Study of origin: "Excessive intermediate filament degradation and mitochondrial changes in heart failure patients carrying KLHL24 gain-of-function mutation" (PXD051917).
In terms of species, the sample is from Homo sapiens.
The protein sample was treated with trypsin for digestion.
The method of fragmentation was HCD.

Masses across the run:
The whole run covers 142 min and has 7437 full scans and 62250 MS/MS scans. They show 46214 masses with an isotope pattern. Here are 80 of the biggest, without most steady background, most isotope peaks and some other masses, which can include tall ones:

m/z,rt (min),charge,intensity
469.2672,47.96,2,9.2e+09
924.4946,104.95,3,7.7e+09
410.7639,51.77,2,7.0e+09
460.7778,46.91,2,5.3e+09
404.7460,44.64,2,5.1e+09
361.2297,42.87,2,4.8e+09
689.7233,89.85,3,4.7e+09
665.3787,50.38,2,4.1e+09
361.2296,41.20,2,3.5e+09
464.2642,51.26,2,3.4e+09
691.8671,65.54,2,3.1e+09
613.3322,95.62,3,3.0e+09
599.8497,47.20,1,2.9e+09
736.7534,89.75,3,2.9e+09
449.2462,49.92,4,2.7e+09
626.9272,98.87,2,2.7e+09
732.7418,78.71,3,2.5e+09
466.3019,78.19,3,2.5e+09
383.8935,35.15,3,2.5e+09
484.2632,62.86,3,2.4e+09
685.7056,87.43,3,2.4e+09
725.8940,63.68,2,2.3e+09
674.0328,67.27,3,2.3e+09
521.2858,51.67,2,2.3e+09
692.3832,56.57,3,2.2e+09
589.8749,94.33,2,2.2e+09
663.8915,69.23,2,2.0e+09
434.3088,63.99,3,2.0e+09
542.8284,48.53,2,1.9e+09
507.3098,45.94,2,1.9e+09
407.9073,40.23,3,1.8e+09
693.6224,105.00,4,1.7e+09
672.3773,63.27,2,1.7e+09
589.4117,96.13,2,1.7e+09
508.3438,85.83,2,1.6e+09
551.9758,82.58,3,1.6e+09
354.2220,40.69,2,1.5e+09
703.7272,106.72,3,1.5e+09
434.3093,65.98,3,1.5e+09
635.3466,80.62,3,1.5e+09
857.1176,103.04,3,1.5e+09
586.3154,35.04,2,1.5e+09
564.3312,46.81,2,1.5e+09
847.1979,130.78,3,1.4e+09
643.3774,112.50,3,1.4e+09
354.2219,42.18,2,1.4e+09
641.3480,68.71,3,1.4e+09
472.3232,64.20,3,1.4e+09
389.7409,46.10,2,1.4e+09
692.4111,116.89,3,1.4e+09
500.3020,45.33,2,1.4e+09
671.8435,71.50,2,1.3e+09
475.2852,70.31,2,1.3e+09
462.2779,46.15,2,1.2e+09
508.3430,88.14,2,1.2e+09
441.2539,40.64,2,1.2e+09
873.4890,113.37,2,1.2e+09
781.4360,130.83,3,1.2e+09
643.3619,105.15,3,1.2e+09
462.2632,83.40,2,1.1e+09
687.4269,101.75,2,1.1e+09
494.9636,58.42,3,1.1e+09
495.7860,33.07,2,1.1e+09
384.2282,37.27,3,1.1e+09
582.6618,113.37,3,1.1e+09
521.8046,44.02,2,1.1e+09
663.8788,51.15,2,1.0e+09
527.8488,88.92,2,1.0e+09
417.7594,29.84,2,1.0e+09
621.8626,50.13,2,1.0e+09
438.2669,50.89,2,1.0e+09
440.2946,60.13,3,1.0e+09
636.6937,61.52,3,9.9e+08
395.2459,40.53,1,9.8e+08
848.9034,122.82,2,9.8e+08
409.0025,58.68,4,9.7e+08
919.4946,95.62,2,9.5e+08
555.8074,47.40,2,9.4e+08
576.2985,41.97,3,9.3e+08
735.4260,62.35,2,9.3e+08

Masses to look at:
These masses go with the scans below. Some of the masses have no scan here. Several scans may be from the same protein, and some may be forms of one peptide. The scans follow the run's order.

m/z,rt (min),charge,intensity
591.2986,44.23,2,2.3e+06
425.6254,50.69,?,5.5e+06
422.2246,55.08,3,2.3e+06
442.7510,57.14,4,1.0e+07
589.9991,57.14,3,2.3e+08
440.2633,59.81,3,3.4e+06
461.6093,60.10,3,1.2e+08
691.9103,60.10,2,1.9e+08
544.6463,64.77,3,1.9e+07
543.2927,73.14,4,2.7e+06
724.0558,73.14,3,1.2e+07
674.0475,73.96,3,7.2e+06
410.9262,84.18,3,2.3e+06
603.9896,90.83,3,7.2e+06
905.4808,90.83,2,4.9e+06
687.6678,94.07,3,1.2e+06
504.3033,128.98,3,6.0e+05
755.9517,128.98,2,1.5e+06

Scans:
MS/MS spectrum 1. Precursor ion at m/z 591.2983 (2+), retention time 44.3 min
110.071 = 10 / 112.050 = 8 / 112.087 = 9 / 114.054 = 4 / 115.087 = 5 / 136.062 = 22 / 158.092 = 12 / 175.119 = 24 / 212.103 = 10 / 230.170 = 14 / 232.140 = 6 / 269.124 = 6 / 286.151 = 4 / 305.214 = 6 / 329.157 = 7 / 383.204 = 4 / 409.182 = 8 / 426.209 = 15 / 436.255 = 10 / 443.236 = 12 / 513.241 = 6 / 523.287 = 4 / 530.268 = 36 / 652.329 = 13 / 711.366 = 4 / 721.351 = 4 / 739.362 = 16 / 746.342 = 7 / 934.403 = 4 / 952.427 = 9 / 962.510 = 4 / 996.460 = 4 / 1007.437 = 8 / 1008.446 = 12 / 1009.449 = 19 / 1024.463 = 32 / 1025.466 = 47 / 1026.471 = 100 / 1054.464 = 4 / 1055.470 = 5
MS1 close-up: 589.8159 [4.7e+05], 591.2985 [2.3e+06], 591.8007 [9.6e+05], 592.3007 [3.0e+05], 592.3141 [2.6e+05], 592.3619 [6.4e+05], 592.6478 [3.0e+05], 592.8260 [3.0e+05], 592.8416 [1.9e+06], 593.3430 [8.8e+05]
Sequence: [TMTpro]-MSESPNGR (prob. 0.99)
From: Lipid droplet-associated hydrolase (LDAH, Q9H6V9)
Identified fragments:
110.071 = 10 ? / 112.050 = 8 ? / 112.087 = 9 imm. R-NH3 / 114.054 = 4 ? / 115.087 = 5 ? / 136.062 = 22 ? / 158.092 = 12 y1-NH3 / 175.119 = 24 y1 / 212.103 = 10 ? / 230.170 = 14 ? / 232.140 = 6 y2 / 269.124 = 6 int(PNG) / 286.151 = 4 ? / 305.214 = 6 cleaved tag / 329.157 = 7 y3-NH3 / 383.204 = 4 ? / 409.182 = 8 ? / 426.209 = 15 y4-NH3 / 436.255 = 10 b1 / 443.236 = 12 y4 / 513.241 = 6 y5-NH3 / 523.287 = 4 b2 / 530.268 = 36 y5 / 652.329 = 13 b3 / 711.366 = 4 a4 / 721.351 = 4 b4-H2O / 739.362 = 16 b4 / 746.342 = 7 y7 / 934.403 = 4 ? / 952.427 = 9 ? / 962.510 = 4 ? / 996.460 = 4 ? / 1007.437 = 8 ? / 1008.446 = 12 ? / 1009.449 = 19 ? / 1024.463 = 32 ? / 1025.466 = 47 ? / 1026.471 = 100 ? / 1054.464 = 4 ? / 1055.470 = 5 ?

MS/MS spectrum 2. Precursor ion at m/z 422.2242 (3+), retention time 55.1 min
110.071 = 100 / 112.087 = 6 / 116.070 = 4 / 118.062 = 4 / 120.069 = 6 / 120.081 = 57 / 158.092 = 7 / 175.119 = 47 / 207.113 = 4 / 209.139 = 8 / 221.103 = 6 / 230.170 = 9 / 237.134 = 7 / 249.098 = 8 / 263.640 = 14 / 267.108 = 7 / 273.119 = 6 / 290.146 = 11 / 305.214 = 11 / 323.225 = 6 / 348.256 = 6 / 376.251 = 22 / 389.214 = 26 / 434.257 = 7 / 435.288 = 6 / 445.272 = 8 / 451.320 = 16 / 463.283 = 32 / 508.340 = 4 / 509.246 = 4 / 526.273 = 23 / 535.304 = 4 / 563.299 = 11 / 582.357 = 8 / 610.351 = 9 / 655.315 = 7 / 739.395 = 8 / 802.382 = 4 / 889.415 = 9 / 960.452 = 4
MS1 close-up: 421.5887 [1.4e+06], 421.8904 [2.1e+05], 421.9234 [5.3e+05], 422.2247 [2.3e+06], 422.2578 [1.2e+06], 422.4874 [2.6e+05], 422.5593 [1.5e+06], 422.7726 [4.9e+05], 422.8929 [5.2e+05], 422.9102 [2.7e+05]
Sequence: [TMTpro]-ASFEHVDR (prob. 0.99)
From: Ras-related protein M-Ras (MRAS, O14807)
Identified fragments:
110.071 = 100 imm. H / 112.087 = 6 imm. R-NH3 / 116.070 = 4 ? / 118.062 = 4 ? / 120.069 = 6 ? / 120.081 = 57 imm. F / 158.092 = 7 y1-NH3 / 175.119 = 47 y1 / 207.113 = 4 ? / 209.139 = 8 int(HV-CO) / 221.103 = 6 ? / 230.170 = 9 ? / 237.134 = 7 int(HV) / 249.098 = 8 int(EH-H2O) / 263.640 = 14 y4²⁺ / 267.108 = 7 int(EH) / 273.119 = 6 y2-NH3 / 290.146 = 11 y2 / 305.214 = 11 cleaved tag / 323.225 = 6 ? / 348.256 = 6 a1 / 376.251 = 22 b1 / 389.214 = 26 y3 / 434.257 = 7 ? / 435.288 = 6 a2 / 445.272 = 8 b2-H2O / 451.320 = 16 ? / 463.283 = 32 b2 / 508.340 = 4 ? / 509.246 = 4 y4-NH3 / 526.273 = 23 y4 / 535.304 = 4 ? / 563.299 = 11 ? / 582.357 = 8 a3 / 610.351 = 9 b3 / 655.315 = 7 y5 / 739.395 = 8 b4 / 802.382 = 4 y6 / 889.415 = 9 y7 / 960.452 = 4 ?

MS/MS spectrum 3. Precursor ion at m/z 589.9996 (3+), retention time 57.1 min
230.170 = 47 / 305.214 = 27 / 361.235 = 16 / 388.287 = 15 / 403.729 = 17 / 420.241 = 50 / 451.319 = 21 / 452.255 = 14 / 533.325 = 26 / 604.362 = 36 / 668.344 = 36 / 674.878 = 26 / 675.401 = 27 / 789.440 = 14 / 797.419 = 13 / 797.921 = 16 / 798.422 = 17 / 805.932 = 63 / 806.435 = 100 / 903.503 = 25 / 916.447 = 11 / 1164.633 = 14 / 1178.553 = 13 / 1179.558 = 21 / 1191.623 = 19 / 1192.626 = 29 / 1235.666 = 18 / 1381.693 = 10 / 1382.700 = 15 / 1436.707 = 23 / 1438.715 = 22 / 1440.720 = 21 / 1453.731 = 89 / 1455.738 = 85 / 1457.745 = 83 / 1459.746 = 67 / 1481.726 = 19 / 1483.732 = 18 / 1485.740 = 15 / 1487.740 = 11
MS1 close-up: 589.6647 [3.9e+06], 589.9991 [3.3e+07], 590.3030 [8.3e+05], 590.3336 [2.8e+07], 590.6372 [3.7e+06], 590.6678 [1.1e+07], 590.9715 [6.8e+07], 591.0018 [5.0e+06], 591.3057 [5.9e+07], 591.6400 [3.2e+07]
Sequence: [TMTpro]-DIAANEENRK[TMTpro] (prob. 0.99)
From: Adapter SH3BGRL (SH3BGRL, O75368)
Identified fragments:
230.170 = 47 ? / 305.214 = 27 cleaved tag / 361.235 = 16 y3²⁺ / 388.287 = 15 ? / 403.729 = 17 ? / 420.241 = 50 b1 / 451.319 = 21 y1 / 452.255 = 14 ? / 533.325 = 26 b2 / 604.362 = 36 b3 / 668.344 = 36 ? / 674.878 = 26 y9²⁺ / 675.401 = 27 b4 / 789.440 = 14 b5 / 797.419 = 13 ? / 797.921 = 16 ? / 798.422 = 17 ? / 805.932 = 63 ? / 806.435 = 100 ? / 903.503 = 25 ? / 916.447 = 11 ? / 1164.633 = 14 y7 / 1178.553 = 13 ? / 1179.558 = 21 ? / 1191.623 = 19 ? / 1192.626 = 29 ? / 1235.666 = 18 y8 / 1381.693 = 10 ? / 1382.700 = 15 ? / 1436.707 = 23 ? / 1438.715 = 22 ? / 1440.720 = 21 ? / 1453.731 = 89 ? / 1455.738 = 85 ? / 1457.745 = 83 ? / 1459.746 = 67 ? / 1481.726 = 19 ? / 1483.732 = 18 ? / 1485.740 = 15 ? / 1487.740 = 11 ?

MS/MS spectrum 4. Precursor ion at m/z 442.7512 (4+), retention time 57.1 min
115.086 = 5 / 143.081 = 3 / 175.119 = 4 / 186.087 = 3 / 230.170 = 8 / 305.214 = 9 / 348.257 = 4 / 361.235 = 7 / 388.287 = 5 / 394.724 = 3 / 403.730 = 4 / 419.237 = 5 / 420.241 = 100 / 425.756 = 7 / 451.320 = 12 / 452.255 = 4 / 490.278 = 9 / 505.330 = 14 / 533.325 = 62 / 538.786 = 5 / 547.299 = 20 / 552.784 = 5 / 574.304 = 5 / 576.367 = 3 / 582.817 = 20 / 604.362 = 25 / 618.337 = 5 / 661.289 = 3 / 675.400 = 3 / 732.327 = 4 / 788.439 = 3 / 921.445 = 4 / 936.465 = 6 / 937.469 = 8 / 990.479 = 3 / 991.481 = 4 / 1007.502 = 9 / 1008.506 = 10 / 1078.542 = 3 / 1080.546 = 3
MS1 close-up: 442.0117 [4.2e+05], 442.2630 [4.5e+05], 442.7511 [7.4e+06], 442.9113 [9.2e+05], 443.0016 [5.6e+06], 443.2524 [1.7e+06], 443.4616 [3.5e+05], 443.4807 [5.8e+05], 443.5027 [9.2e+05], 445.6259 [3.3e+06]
Same neutral mass as scan 3, in a different charge state and at about the same time. Recurring here: scan 3's b1, b2, b3, b4, y1 and y3²⁺.
Sequence: [TMTpro]-DIAANEENRK[TMTpro] (prob. 0.99)
From: Adapter SH3BGRL (SH3BGRL, O75368)
Identified fragments:
115.086 = 5 int(AA-CO) / 143.081 = 3 int(AA) / 175.119 = 4 ? / 186.087 = 3 int(AN) / 230.170 = 8 ? / 305.214 = 9 cleaved tag / 348.257 = 4 ? / 361.235 = 7 y3²⁺ / 388.287 = 5 ? / 394.724 = 3 ? / 403.730 = 4 ? / 419.237 = 5 ? / 420.241 = 100 b1 / 425.756 = 7 y4²⁺ / 451.320 = 12 y1 / 452.255 = 4 ? / 490.278 = 9 y5²⁺ / 505.330 = 14 a2 / 533.325 = 62 b2 / 538.786 = 5 y6-NH3²⁺ / 547.299 = 20 y6²⁺ / 552.784 = 5 ? / 574.304 = 5 y7-NH3²⁺ / 576.367 = 3 a3 / 582.817 = 20 y7²⁺ / 604.362 = 25 b3 / 618.337 = 5 y8²⁺ / 661.289 = 3 ? / 675.400 = 3 b4 / 732.327 = 4 ? / 788.439 = 3 ? / 921.445 = 4 ? / 936.465 = 6 ? / 937.469 = 8 ? / 990.479 = 3 ? / 991.481 = 4 ? / 1007.502 = 9 ? / 1008.506 = 10 ? / 1078.542 = 3 ? / 1080.546 = 3 ?

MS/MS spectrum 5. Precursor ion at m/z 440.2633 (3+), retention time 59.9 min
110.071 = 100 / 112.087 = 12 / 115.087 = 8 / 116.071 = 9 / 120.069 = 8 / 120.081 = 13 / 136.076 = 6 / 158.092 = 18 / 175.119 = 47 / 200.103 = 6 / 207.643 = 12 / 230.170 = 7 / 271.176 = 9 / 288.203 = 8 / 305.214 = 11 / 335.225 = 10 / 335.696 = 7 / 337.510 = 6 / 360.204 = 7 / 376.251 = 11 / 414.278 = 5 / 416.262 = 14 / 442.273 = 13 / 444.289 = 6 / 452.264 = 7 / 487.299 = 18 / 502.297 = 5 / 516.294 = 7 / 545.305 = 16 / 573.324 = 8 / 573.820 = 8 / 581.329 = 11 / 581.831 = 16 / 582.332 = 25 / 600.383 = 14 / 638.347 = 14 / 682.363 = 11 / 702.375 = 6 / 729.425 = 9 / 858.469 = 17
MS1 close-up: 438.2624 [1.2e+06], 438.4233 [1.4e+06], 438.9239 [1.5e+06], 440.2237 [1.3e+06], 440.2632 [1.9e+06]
Sequence: [TMTpro]-REELAQIR (prob. 0.99)
From: NEDD8 ultimate buster 1 (NUB1, Q9Y5A7)
Identified fragments:
110.071 = 100 ? / 112.087 = 12 imm. R-NH3 / 115.087 = 8 ? / 116.071 = 9 ? / 120.069 = 8 ? / 120.081 = 13 ? / 136.076 = 6 ? / 158.092 = 18 y1-NH3 / 175.119 = 47 y1 / 200.103 = 6 ? / 207.643 = 12 ? / 230.170 = 7 ? / 271.176 = 9 y2-NH3 / 288.203 = 8 y2 / 305.214 = 11 cleaved tag / 335.225 = 10 ? / 335.696 = 7 ? / 337.510 = 6 ? / 360.204 = 7 b3²⁺ / 376.251 = 11 ? / 414.278 = 5 ? / 416.262 = 14 y3 / 442.273 = 13 ? / 444.289 = 6 ? / 452.264 = 7 b5²⁺ / 487.299 = 18 y4 / 502.297 = 5 ? / 516.294 = 7 b6²⁺ / 545.305 = 16 ? / 573.324 = 8 ? / 573.820 = 8 ? / 581.329 = 11 ? / 581.831 = 16 ? / 582.332 = 25 ? / 600.383 = 14 y5 / 638.347 = 14 ? / 682.363 = 11 ? / 702.375 = 6 b3-NH3 / 729.425 = 9 y6 / 858.469 = 17 y7

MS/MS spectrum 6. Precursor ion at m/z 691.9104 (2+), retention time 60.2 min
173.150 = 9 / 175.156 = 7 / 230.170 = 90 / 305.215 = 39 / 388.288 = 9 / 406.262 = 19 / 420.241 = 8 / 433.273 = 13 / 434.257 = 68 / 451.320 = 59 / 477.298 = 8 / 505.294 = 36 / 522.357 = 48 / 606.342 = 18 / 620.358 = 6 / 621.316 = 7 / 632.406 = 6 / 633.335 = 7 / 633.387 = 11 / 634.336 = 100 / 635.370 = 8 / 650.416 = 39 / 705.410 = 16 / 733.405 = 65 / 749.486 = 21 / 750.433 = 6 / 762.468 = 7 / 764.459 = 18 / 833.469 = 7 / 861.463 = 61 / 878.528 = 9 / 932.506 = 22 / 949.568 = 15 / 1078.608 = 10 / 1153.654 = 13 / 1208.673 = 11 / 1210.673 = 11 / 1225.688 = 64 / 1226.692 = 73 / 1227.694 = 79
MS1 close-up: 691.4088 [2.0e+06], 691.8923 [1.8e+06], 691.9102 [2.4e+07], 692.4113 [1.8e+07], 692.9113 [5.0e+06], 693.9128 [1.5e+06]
Sequence: [TMTpro]-EAEVQAK[TMTpro] (prob. 0.99)
From: Adapter SH3BGRL (SH3BGRL, O75368)
Identified fragments:
173.150 = 9 ? / 175.156 = 7 ? / 230.170 = 90 ? / 305.215 = 39 cleaved tag / 388.288 = 9 ? / 406.262 = 19 a1 / 420.241 = 8 ? / 433.273 = 13 ? / 434.257 = 68 b1 / 451.320 = 59 y1 / 477.298 = 8 a2 / 505.294 = 36 b2 / 522.357 = 48 y2 / 606.342 = 18 a3 / 620.358 = 6 ? / 621.316 = 7 ? / 632.406 = 6 y3-H2O / 633.335 = 7 ? / 633.387 = 11 y3-NH3 / 634.336 = 100 b3 / 635.370 = 8 ? / 650.416 = 39 y3 / 705.410 = 16 a4 / 733.405 = 65 b4 / 749.486 = 21 y4 / 750.433 = 6 ? / 762.468 = 7 ? / 764.459 = 18 ? / 833.469 = 7 a5 / 861.463 = 61 b5 / 878.528 = 9 y5 / 932.506 = 22 b6 / 949.568 = 15 y6 / 1078.608 = 10 ? / 1153.654 = 13 ? / 1208.673 = 11 ? / 1210.673 = 11 ? / 1225.688 = 64 ? / 1226.692 = 73 ? / 1227.694 = 79 ?

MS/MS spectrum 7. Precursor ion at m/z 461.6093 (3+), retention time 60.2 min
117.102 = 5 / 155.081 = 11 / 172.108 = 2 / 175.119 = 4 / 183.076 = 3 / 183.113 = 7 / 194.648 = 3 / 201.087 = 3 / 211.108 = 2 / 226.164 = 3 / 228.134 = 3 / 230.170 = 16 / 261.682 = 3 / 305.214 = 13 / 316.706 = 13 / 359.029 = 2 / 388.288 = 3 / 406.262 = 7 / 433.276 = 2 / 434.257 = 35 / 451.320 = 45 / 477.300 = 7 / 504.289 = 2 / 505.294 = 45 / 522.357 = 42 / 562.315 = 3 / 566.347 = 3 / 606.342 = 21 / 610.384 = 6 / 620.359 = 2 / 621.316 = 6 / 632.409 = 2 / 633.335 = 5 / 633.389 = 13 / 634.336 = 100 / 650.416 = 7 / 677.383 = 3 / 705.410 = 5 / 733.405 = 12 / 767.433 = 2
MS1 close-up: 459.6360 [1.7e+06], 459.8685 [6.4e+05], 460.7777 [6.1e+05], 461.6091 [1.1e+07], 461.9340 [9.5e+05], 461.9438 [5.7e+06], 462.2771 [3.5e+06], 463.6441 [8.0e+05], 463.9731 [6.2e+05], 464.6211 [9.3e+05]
The same neutral mass as scan 6, at another charge and at about the same time. Recurring here: that scan's b1, b2, b3, b4, y1, y2 and y3.
Sequence: [TMTpro]-EAEVQAK[TMTpro] (prob. 0.95)
From: Adapter SH3BGRL (SH3BGRL, O75368)
Identified fragments:
117.102 = 5 ? / 155.081 = 11 ? / 172.108 = 2 ? / 175.119 = 4 ? / 183.076 = 3 int(AE-H2O) / 183.113 = 7 ? / 194.648 = 3 ? / 201.087 = 3 int(AE) / 211.108 = 2 ? / 226.164 = 3 y1²⁺ / 228.134 = 3 int(VQ) / 230.170 = 16 ? / 261.682 = 3 y2²⁺ / 305.214 = 13 cleaved tag / 316.706 = 13 ? / 359.029 = 2 ? / 388.288 = 3 ? / 406.262 = 7 a1 / 433.276 = 2 ? / 434.257 = 35 b1 / 451.320 = 45 y1 / 477.300 = 7 a2 / 504.289 = 2 ? / 505.294 = 45 b2 / 522.357 = 42 y2 / 562.315 = 3 ? / 566.347 = 3 ? / 606.342 = 21 a3 / 610.384 = 6 ? / 620.359 = 2 ? / 621.316 = 6 ? / 632.409 = 2 y3-H2O / 633.335 = 5 ? / 633.389 = 13 y3-NH3 / 634.336 = 100 b3 / 650.416 = 7 y3 / 677.383 = 3 ? / 705.410 = 5 a4 / 733.405 = 12 b4 / 767.433 = 2 ?

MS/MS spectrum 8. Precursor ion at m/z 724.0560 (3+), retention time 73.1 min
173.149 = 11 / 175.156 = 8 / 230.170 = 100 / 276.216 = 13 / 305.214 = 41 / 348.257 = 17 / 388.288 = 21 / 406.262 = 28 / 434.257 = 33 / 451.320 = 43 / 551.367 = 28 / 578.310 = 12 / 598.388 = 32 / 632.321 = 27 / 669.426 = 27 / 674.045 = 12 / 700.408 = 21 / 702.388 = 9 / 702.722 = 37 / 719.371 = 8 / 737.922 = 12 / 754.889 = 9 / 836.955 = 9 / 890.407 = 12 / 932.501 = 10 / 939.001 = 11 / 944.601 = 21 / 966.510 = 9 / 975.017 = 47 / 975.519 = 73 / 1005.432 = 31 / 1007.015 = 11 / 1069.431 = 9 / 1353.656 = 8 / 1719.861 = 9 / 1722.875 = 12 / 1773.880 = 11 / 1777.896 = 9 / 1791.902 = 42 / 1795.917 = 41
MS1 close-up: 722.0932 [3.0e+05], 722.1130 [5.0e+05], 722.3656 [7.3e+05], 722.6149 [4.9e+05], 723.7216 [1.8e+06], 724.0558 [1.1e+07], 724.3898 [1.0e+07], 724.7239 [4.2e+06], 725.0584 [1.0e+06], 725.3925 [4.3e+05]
Sequence: [TMTpro]-EM[Oxidation]DEEDK[TMTpro]AFK[TMTpro] (prob. 0.99)
From: Translation machinery-associated protein 7 (TMA7, Q9Y2S6)
Identified fragments:
173.149 = 11 ? / 175.156 = 8 ? / 230.170 = 100 ? / 276.216 = 13 ? / 305.214 = 41 cleaved tag / 348.257 = 17 ? / 388.288 = 21 ? / 406.262 = 28 a1 / 434.257 = 33 b1 / 451.320 = 43 y1 / 551.367 = 28 y4²⁺ / 578.310 = 12 ? / 598.388 = 32 y2 / 632.321 = 27 b3-CH4SO / 669.426 = 27 y3 / 674.045 = 12 ? / 700.408 = 21 ? / 702.388 = 9 ? / 702.722 = 37 precursor-CH4SO³⁺ / 719.371 = 8 ? / 737.922 = 12 y7²⁺ / 754.889 = 9 ? / 836.955 = 9 ? / 890.407 = 12 b5-CH4SO / 932.501 = 10 ? / 939.001 = 11 ? / 944.601 = 21 ? / 966.510 = 9 ? / 975.017 = 47 ? / 975.519 = 73 ? / 1005.432 = 31 b6-CH4SO / 1007.015 = 11 ? / 1069.431 = 9 b6 / 1353.656 = 8 ? / 1719.861 = 9 ? / 1722.875 = 12 ? / 1773.880 = 11 ? / 1777.896 = 9 ? / 1791.902 = 42 ? / 1795.917 = 41 ?

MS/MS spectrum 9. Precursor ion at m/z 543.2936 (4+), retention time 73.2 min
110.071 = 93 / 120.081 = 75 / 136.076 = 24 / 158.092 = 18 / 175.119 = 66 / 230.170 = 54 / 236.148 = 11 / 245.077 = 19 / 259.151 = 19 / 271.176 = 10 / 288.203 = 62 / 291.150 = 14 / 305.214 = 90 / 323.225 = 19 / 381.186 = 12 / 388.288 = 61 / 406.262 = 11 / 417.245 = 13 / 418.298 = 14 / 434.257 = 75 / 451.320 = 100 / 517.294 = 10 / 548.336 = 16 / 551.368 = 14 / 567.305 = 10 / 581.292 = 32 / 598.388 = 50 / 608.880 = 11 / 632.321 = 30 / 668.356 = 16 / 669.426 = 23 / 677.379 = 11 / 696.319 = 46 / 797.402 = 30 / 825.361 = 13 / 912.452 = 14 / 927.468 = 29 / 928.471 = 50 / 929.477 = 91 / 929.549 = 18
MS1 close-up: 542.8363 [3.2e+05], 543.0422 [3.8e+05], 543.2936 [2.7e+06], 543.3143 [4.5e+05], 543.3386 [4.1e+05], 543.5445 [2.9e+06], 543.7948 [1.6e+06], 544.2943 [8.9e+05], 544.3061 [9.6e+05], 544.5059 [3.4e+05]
Same neutral mass as scan 8, in a different charge state and at about the same time. Recurring here: that scan's b1, y1, y2, y3 and y4²⁺.
Sequence: [TMTpro]-EM[Oxidation]DEEDK[TMTpro]AFK[TMTpro] (prob. 0.99)
From: Translation machinery-associated protein 7 (TMA7, Q9Y2S6)
Identified fragments:
110.071 = 93 ? / 120.081 = 75 imm. F / 136.076 = 24 ? / 158.092 = 18 ? / 175.119 = 66 ? / 230.170 = 54 ? / 236.148 = 11 ? / 245.077 = 19 ? / 259.151 = 19 ? / 271.176 = 10 ? / 288.203 = 62 ? / 291.150 = 14 ? / 305.214 = 90 cleaved tag / 323.225 = 19 ? / 381.186 = 12 ? / 388.288 = 61 ? / 406.262 = 11 ? / 417.245 = 13 ? / 418.298 = 14 ? / 434.257 = 75 b1 / 451.320 = 100 y1 / 517.294 = 10 b2-CH4SO / 548.336 = 16 ? / 551.368 = 14 y4²⁺ / 567.305 = 10 ? / 581.292 = 32 b2 / 598.388 = 50 y2 / 608.880 = 11 y5²⁺ / 632.321 = 30 b3-CH4SO / 668.356 = 16 ? / 669.426 = 23 y3 / 677.379 = 11 int(EDK[TMTpro]) / 696.319 = 46 b3 / 797.402 = 30 ? / 825.361 = 13 b4 / 912.452 = 14 ? / 927.468 = 29 ? / 928.471 = 50 ? / 929.477 = 91 ? / 929.549 = 18 ?

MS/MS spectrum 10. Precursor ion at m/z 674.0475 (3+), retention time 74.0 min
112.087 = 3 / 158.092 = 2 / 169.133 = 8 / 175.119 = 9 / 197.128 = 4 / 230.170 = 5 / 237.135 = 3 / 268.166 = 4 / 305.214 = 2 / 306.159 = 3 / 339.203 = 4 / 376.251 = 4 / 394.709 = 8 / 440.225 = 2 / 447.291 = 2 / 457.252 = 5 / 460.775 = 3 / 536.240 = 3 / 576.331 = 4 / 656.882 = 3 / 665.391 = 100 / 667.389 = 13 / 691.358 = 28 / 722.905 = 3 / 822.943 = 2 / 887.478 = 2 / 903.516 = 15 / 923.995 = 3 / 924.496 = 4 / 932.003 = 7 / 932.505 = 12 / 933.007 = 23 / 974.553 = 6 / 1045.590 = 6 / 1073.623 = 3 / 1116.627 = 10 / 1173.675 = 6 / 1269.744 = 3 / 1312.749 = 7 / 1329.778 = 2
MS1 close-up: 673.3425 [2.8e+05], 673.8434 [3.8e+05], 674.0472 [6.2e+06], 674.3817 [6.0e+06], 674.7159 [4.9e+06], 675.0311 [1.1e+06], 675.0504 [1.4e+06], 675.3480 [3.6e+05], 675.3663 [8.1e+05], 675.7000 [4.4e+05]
Sequence: [TMTpro]-AAEDPVAAAPRPLPAGGR (prob. 0.99)
From: Alpha-L-iduronidase (IDUA, P35475)
Identified fragments:
112.087 = 3 imm. R-NH3 / 158.092 = 2 y1-NH3 / 169.133 = 8 int(PV-CO) / 175.119 = 9 y1 / 197.128 = 4 int(PV) / 230.170 = 5 ? / 237.135 = 3 ? / 268.166 = 4 int(PVA) / 305.214 = 2 cleaved tag / 306.159 = 3 ? / 339.203 = 4 int(PVAA) / 376.251 = 4 b1 / 394.709 = 8 ? / 440.225 = 2 y5-NH3 / 447.291 = 2 b2 / 457.252 = 5 y5 / 460.775 = 3 y9²⁺ / 536.240 = 3 ? / 576.331 = 4 b3 / 656.882 = 3 y14-NH3²⁺ / 665.391 = 100 y14²⁺ / 667.389 = 13 y7 / 691.358 = 28 b4 / 722.905 = 3 y15²⁺ / 822.943 = 2 y17²⁺ / 887.478 = 2 b6 / 903.516 = 15 y9-NH3 / 923.995 = 3 ? / 924.496 = 4 ? / 932.003 = 7 ? / 932.505 = 12 ? / 933.007 = 23 ? / 974.553 = 6 y10-NH3 / 1045.590 = 6 y11-NH3 / 1073.623 = 3 ? / 1116.627 = 10 y12-NH3 / 1173.675 = 6 ? / 1269.744 = 3 ? / 1312.749 = 7 y14-NH3 / 1329.778 = 2 y14

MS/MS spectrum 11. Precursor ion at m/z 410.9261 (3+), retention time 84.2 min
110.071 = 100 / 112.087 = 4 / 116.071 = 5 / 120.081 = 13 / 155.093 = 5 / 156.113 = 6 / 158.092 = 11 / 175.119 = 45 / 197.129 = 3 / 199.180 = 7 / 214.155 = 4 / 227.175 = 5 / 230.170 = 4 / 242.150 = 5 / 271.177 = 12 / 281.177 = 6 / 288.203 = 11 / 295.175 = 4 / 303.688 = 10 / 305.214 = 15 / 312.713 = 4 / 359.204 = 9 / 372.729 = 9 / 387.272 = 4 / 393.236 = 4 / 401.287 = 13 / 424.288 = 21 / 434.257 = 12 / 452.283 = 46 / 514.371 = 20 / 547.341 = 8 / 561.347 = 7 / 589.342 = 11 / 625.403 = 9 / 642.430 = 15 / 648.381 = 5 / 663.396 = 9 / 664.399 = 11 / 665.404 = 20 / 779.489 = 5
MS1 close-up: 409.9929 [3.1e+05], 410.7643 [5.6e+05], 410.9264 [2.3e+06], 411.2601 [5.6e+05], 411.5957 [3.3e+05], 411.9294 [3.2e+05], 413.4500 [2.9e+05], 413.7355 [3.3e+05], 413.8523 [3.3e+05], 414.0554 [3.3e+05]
Sequence: [TMTpro]-FHQLILR (prob. 0.99)
From: Ras-related protein M-Ras (MRAS, O14807)
Identified fragments:
110.071 = 100 imm. H / 112.087 = 4 imm. R-NH3 / 116.071 = 5 ? / 120.081 = 13 imm. F / 155.093 = 5 ? / 156.113 = 6 ? / 158.092 = 11 y1-NH3 / 175.119 = 45 y1 / 197.129 = 3 ? / 199.180 = 7 int(LI-CO) / 214.155 = 4 int(QL-CO) / 227.175 = 5 int(LI) / 230.170 = 4 ? / 242.150 = 5 int(QL) / 271.177 = 12 y2-NH3 / 281.177 = 6 ? / 288.203 = 11 y2 / 295.175 = 4 b2²⁺ / 303.688 = 10 ? / 305.214 = 15 cleaved tag / 312.713 = 4 ? / 359.204 = 9 b3²⁺ / 372.729 = 9 ? / 387.272 = 4 ? / 393.236 = 4 ? / 401.287 = 13 y3 / 424.288 = 21 a1 / 434.257 = 12 ? / 452.283 = 46 b1 / 514.371 = 20 y4 / 547.341 = 8 ? / 561.347 = 7 a2 / 589.342 = 11 b2 / 625.403 = 9 y5-NH3 / 642.430 = 15 y5 / 648.381 = 5 ? / 663.396 = 9 ? / 664.399 = 11 ? / 665.404 = 20 ? / 779.489 = 5 y6

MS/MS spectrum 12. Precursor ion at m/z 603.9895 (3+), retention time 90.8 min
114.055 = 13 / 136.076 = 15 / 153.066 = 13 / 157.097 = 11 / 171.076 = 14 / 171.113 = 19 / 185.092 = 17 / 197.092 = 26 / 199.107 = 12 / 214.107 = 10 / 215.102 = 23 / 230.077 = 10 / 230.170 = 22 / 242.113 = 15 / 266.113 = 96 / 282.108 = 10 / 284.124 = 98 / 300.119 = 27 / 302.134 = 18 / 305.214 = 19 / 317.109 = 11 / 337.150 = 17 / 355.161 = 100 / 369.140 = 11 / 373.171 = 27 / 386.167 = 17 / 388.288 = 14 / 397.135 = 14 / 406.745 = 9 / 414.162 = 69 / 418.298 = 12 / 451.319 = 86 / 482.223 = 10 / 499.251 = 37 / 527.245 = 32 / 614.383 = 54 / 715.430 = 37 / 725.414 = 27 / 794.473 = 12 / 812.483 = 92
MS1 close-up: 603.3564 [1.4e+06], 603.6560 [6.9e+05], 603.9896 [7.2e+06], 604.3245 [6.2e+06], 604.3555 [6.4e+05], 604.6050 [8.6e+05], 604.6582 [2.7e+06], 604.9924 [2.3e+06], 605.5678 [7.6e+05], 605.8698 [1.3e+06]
Sequence: [Acetyl]-ATSAVPSDNLPTYK[TMTpro] (prob. 0.99)
From: Ras-related protein M-Ras (MRAS, O14807)
Identified fragments:
114.055 = 13 b1 / 136.076 = 15 imm. Y / 153.066 = 13 ? / 157.097 = 11 int(PS-CO) / 171.076 = 14 ? / 171.113 = 19 int(AV) / 185.092 = 17 int(PS) / 197.092 = 26 b2-H2O / 199.107 = 12 int(PT) / 214.107 = 10 ? / 215.102 = 23 b2 / 230.077 = 10 int(DN) / 230.170 = 22 ? / 242.113 = 15 ? / 266.113 = 96 ? / 282.108 = 10 int(PSD-H2O) / 284.124 = 98 b3-H2O / 300.119 = 27 int(PSD) / 302.134 = 18 b3 / 305.214 = 19 cleaved tag / 317.109 = 11 int(SDN) / 337.150 = 17 ? / 355.161 = 100 b4-H2O / 369.140 = 11 ? / 373.171 = 27 b4 / 386.167 = 17 ? / 388.288 = 14 ? / 397.135 = 14 ? / 406.745 = 9 y4²⁺ / 414.162 = 69 int(PSDN) / 418.298 = 12 ? / 451.319 = 86 y1 / 482.223 = 10 ? / 499.251 = 37 ? / 527.245 = 32 int(PSDNL) / 614.383 = 54 y2 / 715.430 = 37 y3 / 725.414 = 27 ? / 794.473 = 12 y4-H2O / 812.483 = 92 y4

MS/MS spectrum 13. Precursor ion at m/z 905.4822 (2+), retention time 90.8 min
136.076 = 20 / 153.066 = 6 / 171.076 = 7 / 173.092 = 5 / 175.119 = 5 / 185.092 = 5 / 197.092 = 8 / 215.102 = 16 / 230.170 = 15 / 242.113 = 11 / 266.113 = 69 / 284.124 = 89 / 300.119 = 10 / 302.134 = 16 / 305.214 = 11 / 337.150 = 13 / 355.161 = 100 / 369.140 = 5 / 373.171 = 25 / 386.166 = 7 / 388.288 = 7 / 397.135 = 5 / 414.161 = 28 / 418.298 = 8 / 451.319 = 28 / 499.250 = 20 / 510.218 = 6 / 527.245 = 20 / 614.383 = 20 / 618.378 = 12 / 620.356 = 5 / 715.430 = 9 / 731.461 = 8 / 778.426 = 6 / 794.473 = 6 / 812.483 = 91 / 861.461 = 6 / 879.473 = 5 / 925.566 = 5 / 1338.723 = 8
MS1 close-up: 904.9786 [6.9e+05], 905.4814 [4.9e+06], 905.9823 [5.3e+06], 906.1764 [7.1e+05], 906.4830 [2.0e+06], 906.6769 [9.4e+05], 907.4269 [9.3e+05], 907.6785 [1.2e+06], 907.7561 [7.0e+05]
Same neutral mass as scan 12, at another charge and at about the same time. Shared peaks include that scan's b2, b3, b4, y1, y2, y3 and y4.
Sequence: [Acetyl]-ATSAVPSDNLPTYK[TMTpro] (prob. 0.99)
From: Ras-related protein M-Ras (MRAS, O14807)
Identified fragments:
136.076 = 20 imm. Y / 153.066 = 6 ? / 171.076 = 7 ? / 173.092 = 5 ? / 175.119 = 5 ? / 185.092 = 5 int(PS) / 197.092 = 8 b2-H2O / 215.102 = 16 b2 / 230.170 = 15 ? / 242.113 = 11 ? / 266.113 = 69 ? / 284.124 = 89 b3-H2O / 300.119 = 10 int(PSD) / 302.134 = 16 b3 / 305.214 = 11 cleaved tag / 337.150 = 13 ? / 355.161 = 100 b4-H2O / 369.140 = 5 ? / 373.171 = 25 b4 / 386.166 = 7 ? / 388.288 = 7 ? / 397.135 = 5 ? / 414.161 = 28 int(PSDN) / 418.298 = 8 ? / 451.319 = 28 y1 / 499.250 = 20 ? / 510.218 = 6 ? / 527.245 = 20 int(PSDNL) / 614.383 = 20 y2 / 618.378 = 12 ? / 620.356 = 5 ? / 715.430 = 9 y3 / 731.461 = 8 ? / 778.426 = 6 ? / 794.473 = 6 y4-H2O / 812.483 = 91 y4 / 861.461 = 6 ? / 879.473 = 5 ? / 925.566 = 5 y5 / 1338.723 = 8 y9

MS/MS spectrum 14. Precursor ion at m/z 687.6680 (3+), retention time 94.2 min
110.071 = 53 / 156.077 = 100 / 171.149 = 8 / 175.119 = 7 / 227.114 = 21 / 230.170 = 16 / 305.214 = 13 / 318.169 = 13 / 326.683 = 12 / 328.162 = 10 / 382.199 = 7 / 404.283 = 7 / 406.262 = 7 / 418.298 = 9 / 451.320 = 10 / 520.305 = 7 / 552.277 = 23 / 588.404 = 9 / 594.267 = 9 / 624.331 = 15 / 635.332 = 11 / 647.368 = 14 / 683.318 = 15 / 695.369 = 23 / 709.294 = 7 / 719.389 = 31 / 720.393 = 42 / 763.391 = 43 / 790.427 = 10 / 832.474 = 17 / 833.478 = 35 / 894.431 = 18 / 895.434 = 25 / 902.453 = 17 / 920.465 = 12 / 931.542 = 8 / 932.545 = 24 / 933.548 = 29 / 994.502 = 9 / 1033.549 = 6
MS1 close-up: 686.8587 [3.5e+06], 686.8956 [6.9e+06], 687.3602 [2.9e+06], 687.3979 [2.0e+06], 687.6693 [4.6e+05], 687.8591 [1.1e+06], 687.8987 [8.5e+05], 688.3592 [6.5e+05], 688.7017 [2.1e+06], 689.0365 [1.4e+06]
Sequence: [TMTpro]-GFDALQESSLDSGMSGR (prob. 0.90)
From: E1A-binding protein p400 (EP400, Q96L91)
Identified fragments:
110.071 = 53 ? / 156.077 = 100 ? / 171.149 = 8 ? / 175.119 = 7 y1 / 227.114 = 21 ? / 230.170 = 16 ? / 305.214 = 13 cleaved tag / 318.169 = 13 ? / 326.683 = 12 ? / 328.162 = 10 ? / 382.199 = 7 ? / 404.283 = 7 ? / 406.262 = 7 ? / 418.298 = 9 ? / 451.320 = 10 ? / 520.305 = 7 ? / 552.277 = 23 ? / 588.404 = 9 ? / 594.267 = 9 y6 / 624.331 = 15 b3 / 635.332 = 11 ? / 647.368 = 14 ? / 683.318 = 15 ? / 695.369 = 23 b4 / 709.294 = 7 y7 / 719.389 = 31 ? / 720.393 = 42 ? / 763.391 = 43 ? / 790.427 = 10 ? / 832.474 = 17 ? / 833.478 = 35 ? / 894.431 = 18 ? / 895.434 = 25 ? / 902.453 = 17 ? / 920.465 = 12 ? / 931.542 = 8 ? / 932.545 = 24 ? / 933.548 = 29 ? / 994.502 = 9 ? / 1033.549 = 6 ?

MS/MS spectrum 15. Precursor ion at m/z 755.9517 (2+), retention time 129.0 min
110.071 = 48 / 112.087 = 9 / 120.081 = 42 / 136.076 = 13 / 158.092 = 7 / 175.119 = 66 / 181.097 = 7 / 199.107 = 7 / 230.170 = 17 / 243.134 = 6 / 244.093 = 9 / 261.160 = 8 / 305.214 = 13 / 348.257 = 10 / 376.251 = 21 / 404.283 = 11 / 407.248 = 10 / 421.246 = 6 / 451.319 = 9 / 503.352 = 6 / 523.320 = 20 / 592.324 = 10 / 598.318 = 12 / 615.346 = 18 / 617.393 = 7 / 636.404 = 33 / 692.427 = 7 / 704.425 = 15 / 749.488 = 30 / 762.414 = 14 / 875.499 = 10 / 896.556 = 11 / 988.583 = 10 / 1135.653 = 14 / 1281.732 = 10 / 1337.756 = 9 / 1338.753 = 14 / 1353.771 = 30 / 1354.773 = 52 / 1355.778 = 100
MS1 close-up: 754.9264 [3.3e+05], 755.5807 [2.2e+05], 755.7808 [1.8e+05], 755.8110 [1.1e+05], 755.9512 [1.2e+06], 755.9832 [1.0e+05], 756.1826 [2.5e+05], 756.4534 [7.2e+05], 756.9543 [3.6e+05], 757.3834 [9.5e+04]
Sequence: [TMTpro]-AFLLFPTIER (prob. 0.99)
From: Lipid droplet-associated hydrolase (LDAH, Q9H6V9)
Identified fragments:
110.071 = 48 ? / 112.087 = 9 imm. R-NH3 / 120.081 = 42 imm. F / 136.076 = 13 ? / 158.092 = 7 y1-NH3 / 175.119 = 66 y1 / 181.097 = 7 int(PT-H2O) / 199.107 = 7 int(PT) / 230.170 = 17 ? / 243.134 = 6 int(IE) / 244.093 = 9 ? / 261.160 = 8 int(FL) / 305.214 = 13 cleaved tag / 348.257 = 10 a1 / 376.251 = 21 b1 / 404.283 = 11 ? / 407.248 = 10 ? / 421.246 = 6 ? / 451.319 = 9 ? / 503.352 = 6 ? / 523.320 = 20 b2 / 592.324 = 10 ? / 598.318 = 12 y5-NH3 / 615.346 = 18 y5 / 617.393 = 7 ? / 636.404 = 33 b3 / 692.427 = 7 ? / 704.425 = 15 ? / 749.488 = 30 b4 / 762.414 = 14 y6 / 875.499 = 10 y7 / 896.556 = 11 b5 / 988.583 = 10 y8 / 1135.653 = 14 y9 / 1281.732 = 10 ? / 1337.756 = 9 ? / 1338.753 = 14 ? / 1353.771 = 30 ? / 1354.773 = 52 ? / 1355.778 = 100 ?

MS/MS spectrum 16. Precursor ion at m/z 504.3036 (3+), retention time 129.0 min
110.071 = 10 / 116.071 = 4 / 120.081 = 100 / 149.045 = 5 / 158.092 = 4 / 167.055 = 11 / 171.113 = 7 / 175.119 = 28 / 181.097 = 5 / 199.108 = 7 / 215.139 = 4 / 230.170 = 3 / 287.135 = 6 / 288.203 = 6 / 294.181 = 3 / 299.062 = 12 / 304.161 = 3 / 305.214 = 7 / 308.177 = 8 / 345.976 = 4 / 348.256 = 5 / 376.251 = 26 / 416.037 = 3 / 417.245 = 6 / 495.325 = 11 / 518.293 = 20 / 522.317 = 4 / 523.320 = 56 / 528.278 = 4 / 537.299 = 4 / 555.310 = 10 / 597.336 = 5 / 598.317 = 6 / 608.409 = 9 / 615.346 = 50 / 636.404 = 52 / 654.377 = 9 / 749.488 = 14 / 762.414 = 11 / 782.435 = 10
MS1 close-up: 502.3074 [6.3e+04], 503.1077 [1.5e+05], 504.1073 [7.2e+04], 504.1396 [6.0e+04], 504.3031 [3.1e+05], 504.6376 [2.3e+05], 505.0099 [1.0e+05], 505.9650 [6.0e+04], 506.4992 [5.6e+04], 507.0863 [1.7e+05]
The same neutral mass as scan 15, in a different charge state and at about the same time. The peaks in common include that scan's b1, b2, b3, b4, y1, y5 and y6.
Sequence: [TMTpro]-AFLLFPTIER (prob. 0.99)
From: Lipid droplet-associated hydrolase (LDAH, Q9H6V9)
Identified fragments:
110.071 = 10 ? / 116.071 = 4 ? / 120.081 = 100 imm. F / 149.045 = 5 ? / 158.092 = 4 y1-NH3 / 167.055 = 11 ? / 171.113 = 7 int(PT-CO) / 175.119 = 28 y1 / 181.097 = 5 int(PT-H2O) / 199.108 = 7 int(PT) / 215.139 = 4 int(TI) / 230.170 = 3 ? / 287.135 = 6 y2-NH3 / 288.203 = 6 ? / 294.181 = 3 ? / 299.062 = 12 ? / 304.161 = 3 y2 / 305.214 = 7 cleaved tag / 308.177 = 8 y5²⁺ / 345.976 = 4 ? / 348.256 = 5 a1 / 376.251 = 26 b1 / 416.037 = 3 ? / 417.245 = 6 y3 / 495.325 = 11 a2 / 518.293 = 20 y4 / 522.317 = 4 ? / 523.320 = 56 b2 / 528.278 = 4 ? / 537.299 = 4 ? / 555.310 = 10 ? / 597.336 = 5 y5-H2O / 598.317 = 6 y5-NH3 / 608.409 = 9 a3 / 615.346 = 50 y5 / 636.404 = 52 b3 / 654.377 = 9 ? / 749.488 = 14 b4 / 762.414 = 11 y6 / 782.435 = 10 ?

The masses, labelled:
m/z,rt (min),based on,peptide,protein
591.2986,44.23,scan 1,[TMTpro]-MSESPNGR,LDAH
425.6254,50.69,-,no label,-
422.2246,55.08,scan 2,[TMTpro]-ASFEHVDR,MRAS
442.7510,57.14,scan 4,[TMTpro]-DIAANEENRK[TMTpro],SH3BGRL
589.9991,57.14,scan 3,[TMTpro]-DIAANEENRK[TMTpro],SH3BGRL
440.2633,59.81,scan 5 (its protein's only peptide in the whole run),[TMTpro]-REELAQIR,NUB1 (rests on one peptide)
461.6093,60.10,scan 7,[TMTpro]-EAEVQAK[TMTpro],SH3BGRL
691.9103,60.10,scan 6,[TMTpro]-EAEVQAK[TMTpro],SH3BGRL
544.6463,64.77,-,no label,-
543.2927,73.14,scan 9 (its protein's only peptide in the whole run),[TMTpro]-EM[Oxidation]DEEDK[TMTpro]AFK[TMTpro],TMA7 (rests on one peptide)
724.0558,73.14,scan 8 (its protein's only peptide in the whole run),[TMTpro]-EM[Oxidation]DEEDK[TMTpro]AFK[TMTpro],TMA7 (rests on one peptide)
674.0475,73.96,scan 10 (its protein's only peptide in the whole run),[TMTpro]-AAEDPVAAAPRPLPAGGR,IDUA (rests on one peptide)
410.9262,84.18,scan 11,[TMTpro]-FHQLILR,MRAS
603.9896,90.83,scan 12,[Acetyl]-ATSAVPSDNLPTYK[TMTpro],MRAS
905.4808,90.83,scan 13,[Acetyl]-ATSAVPSDNLPTYK[TMTpro],MRAS
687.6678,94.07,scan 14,[TMTpro]-GFDALQESSLDSGMSGR,EP400
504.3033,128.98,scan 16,[TMTpro]-AFLLFPTIER,LDAH
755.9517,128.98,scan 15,[TMTpro]-AFLLFPTIER,LDAH

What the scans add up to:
- Scans 1, 15 and 16: 2 peptides of Lipid droplet-associated hydrolase (LDAH, Q9H6V9). These scans cover residues 160-177 of its 325 residues.
- Scans 2, 11, 12 and 13: 3 peptides of Ras-related protein M-Ras (MRAS, O14807). These scans cover residues 2-15 and 98-112 of its 208 residues.
- Scans 3, 4, 6 and 7: 2 peptides of Adapter SH3BGRL (SH3BGRL, O75368). These scans cover residues 38-47 and 105-111 of its 114 residues.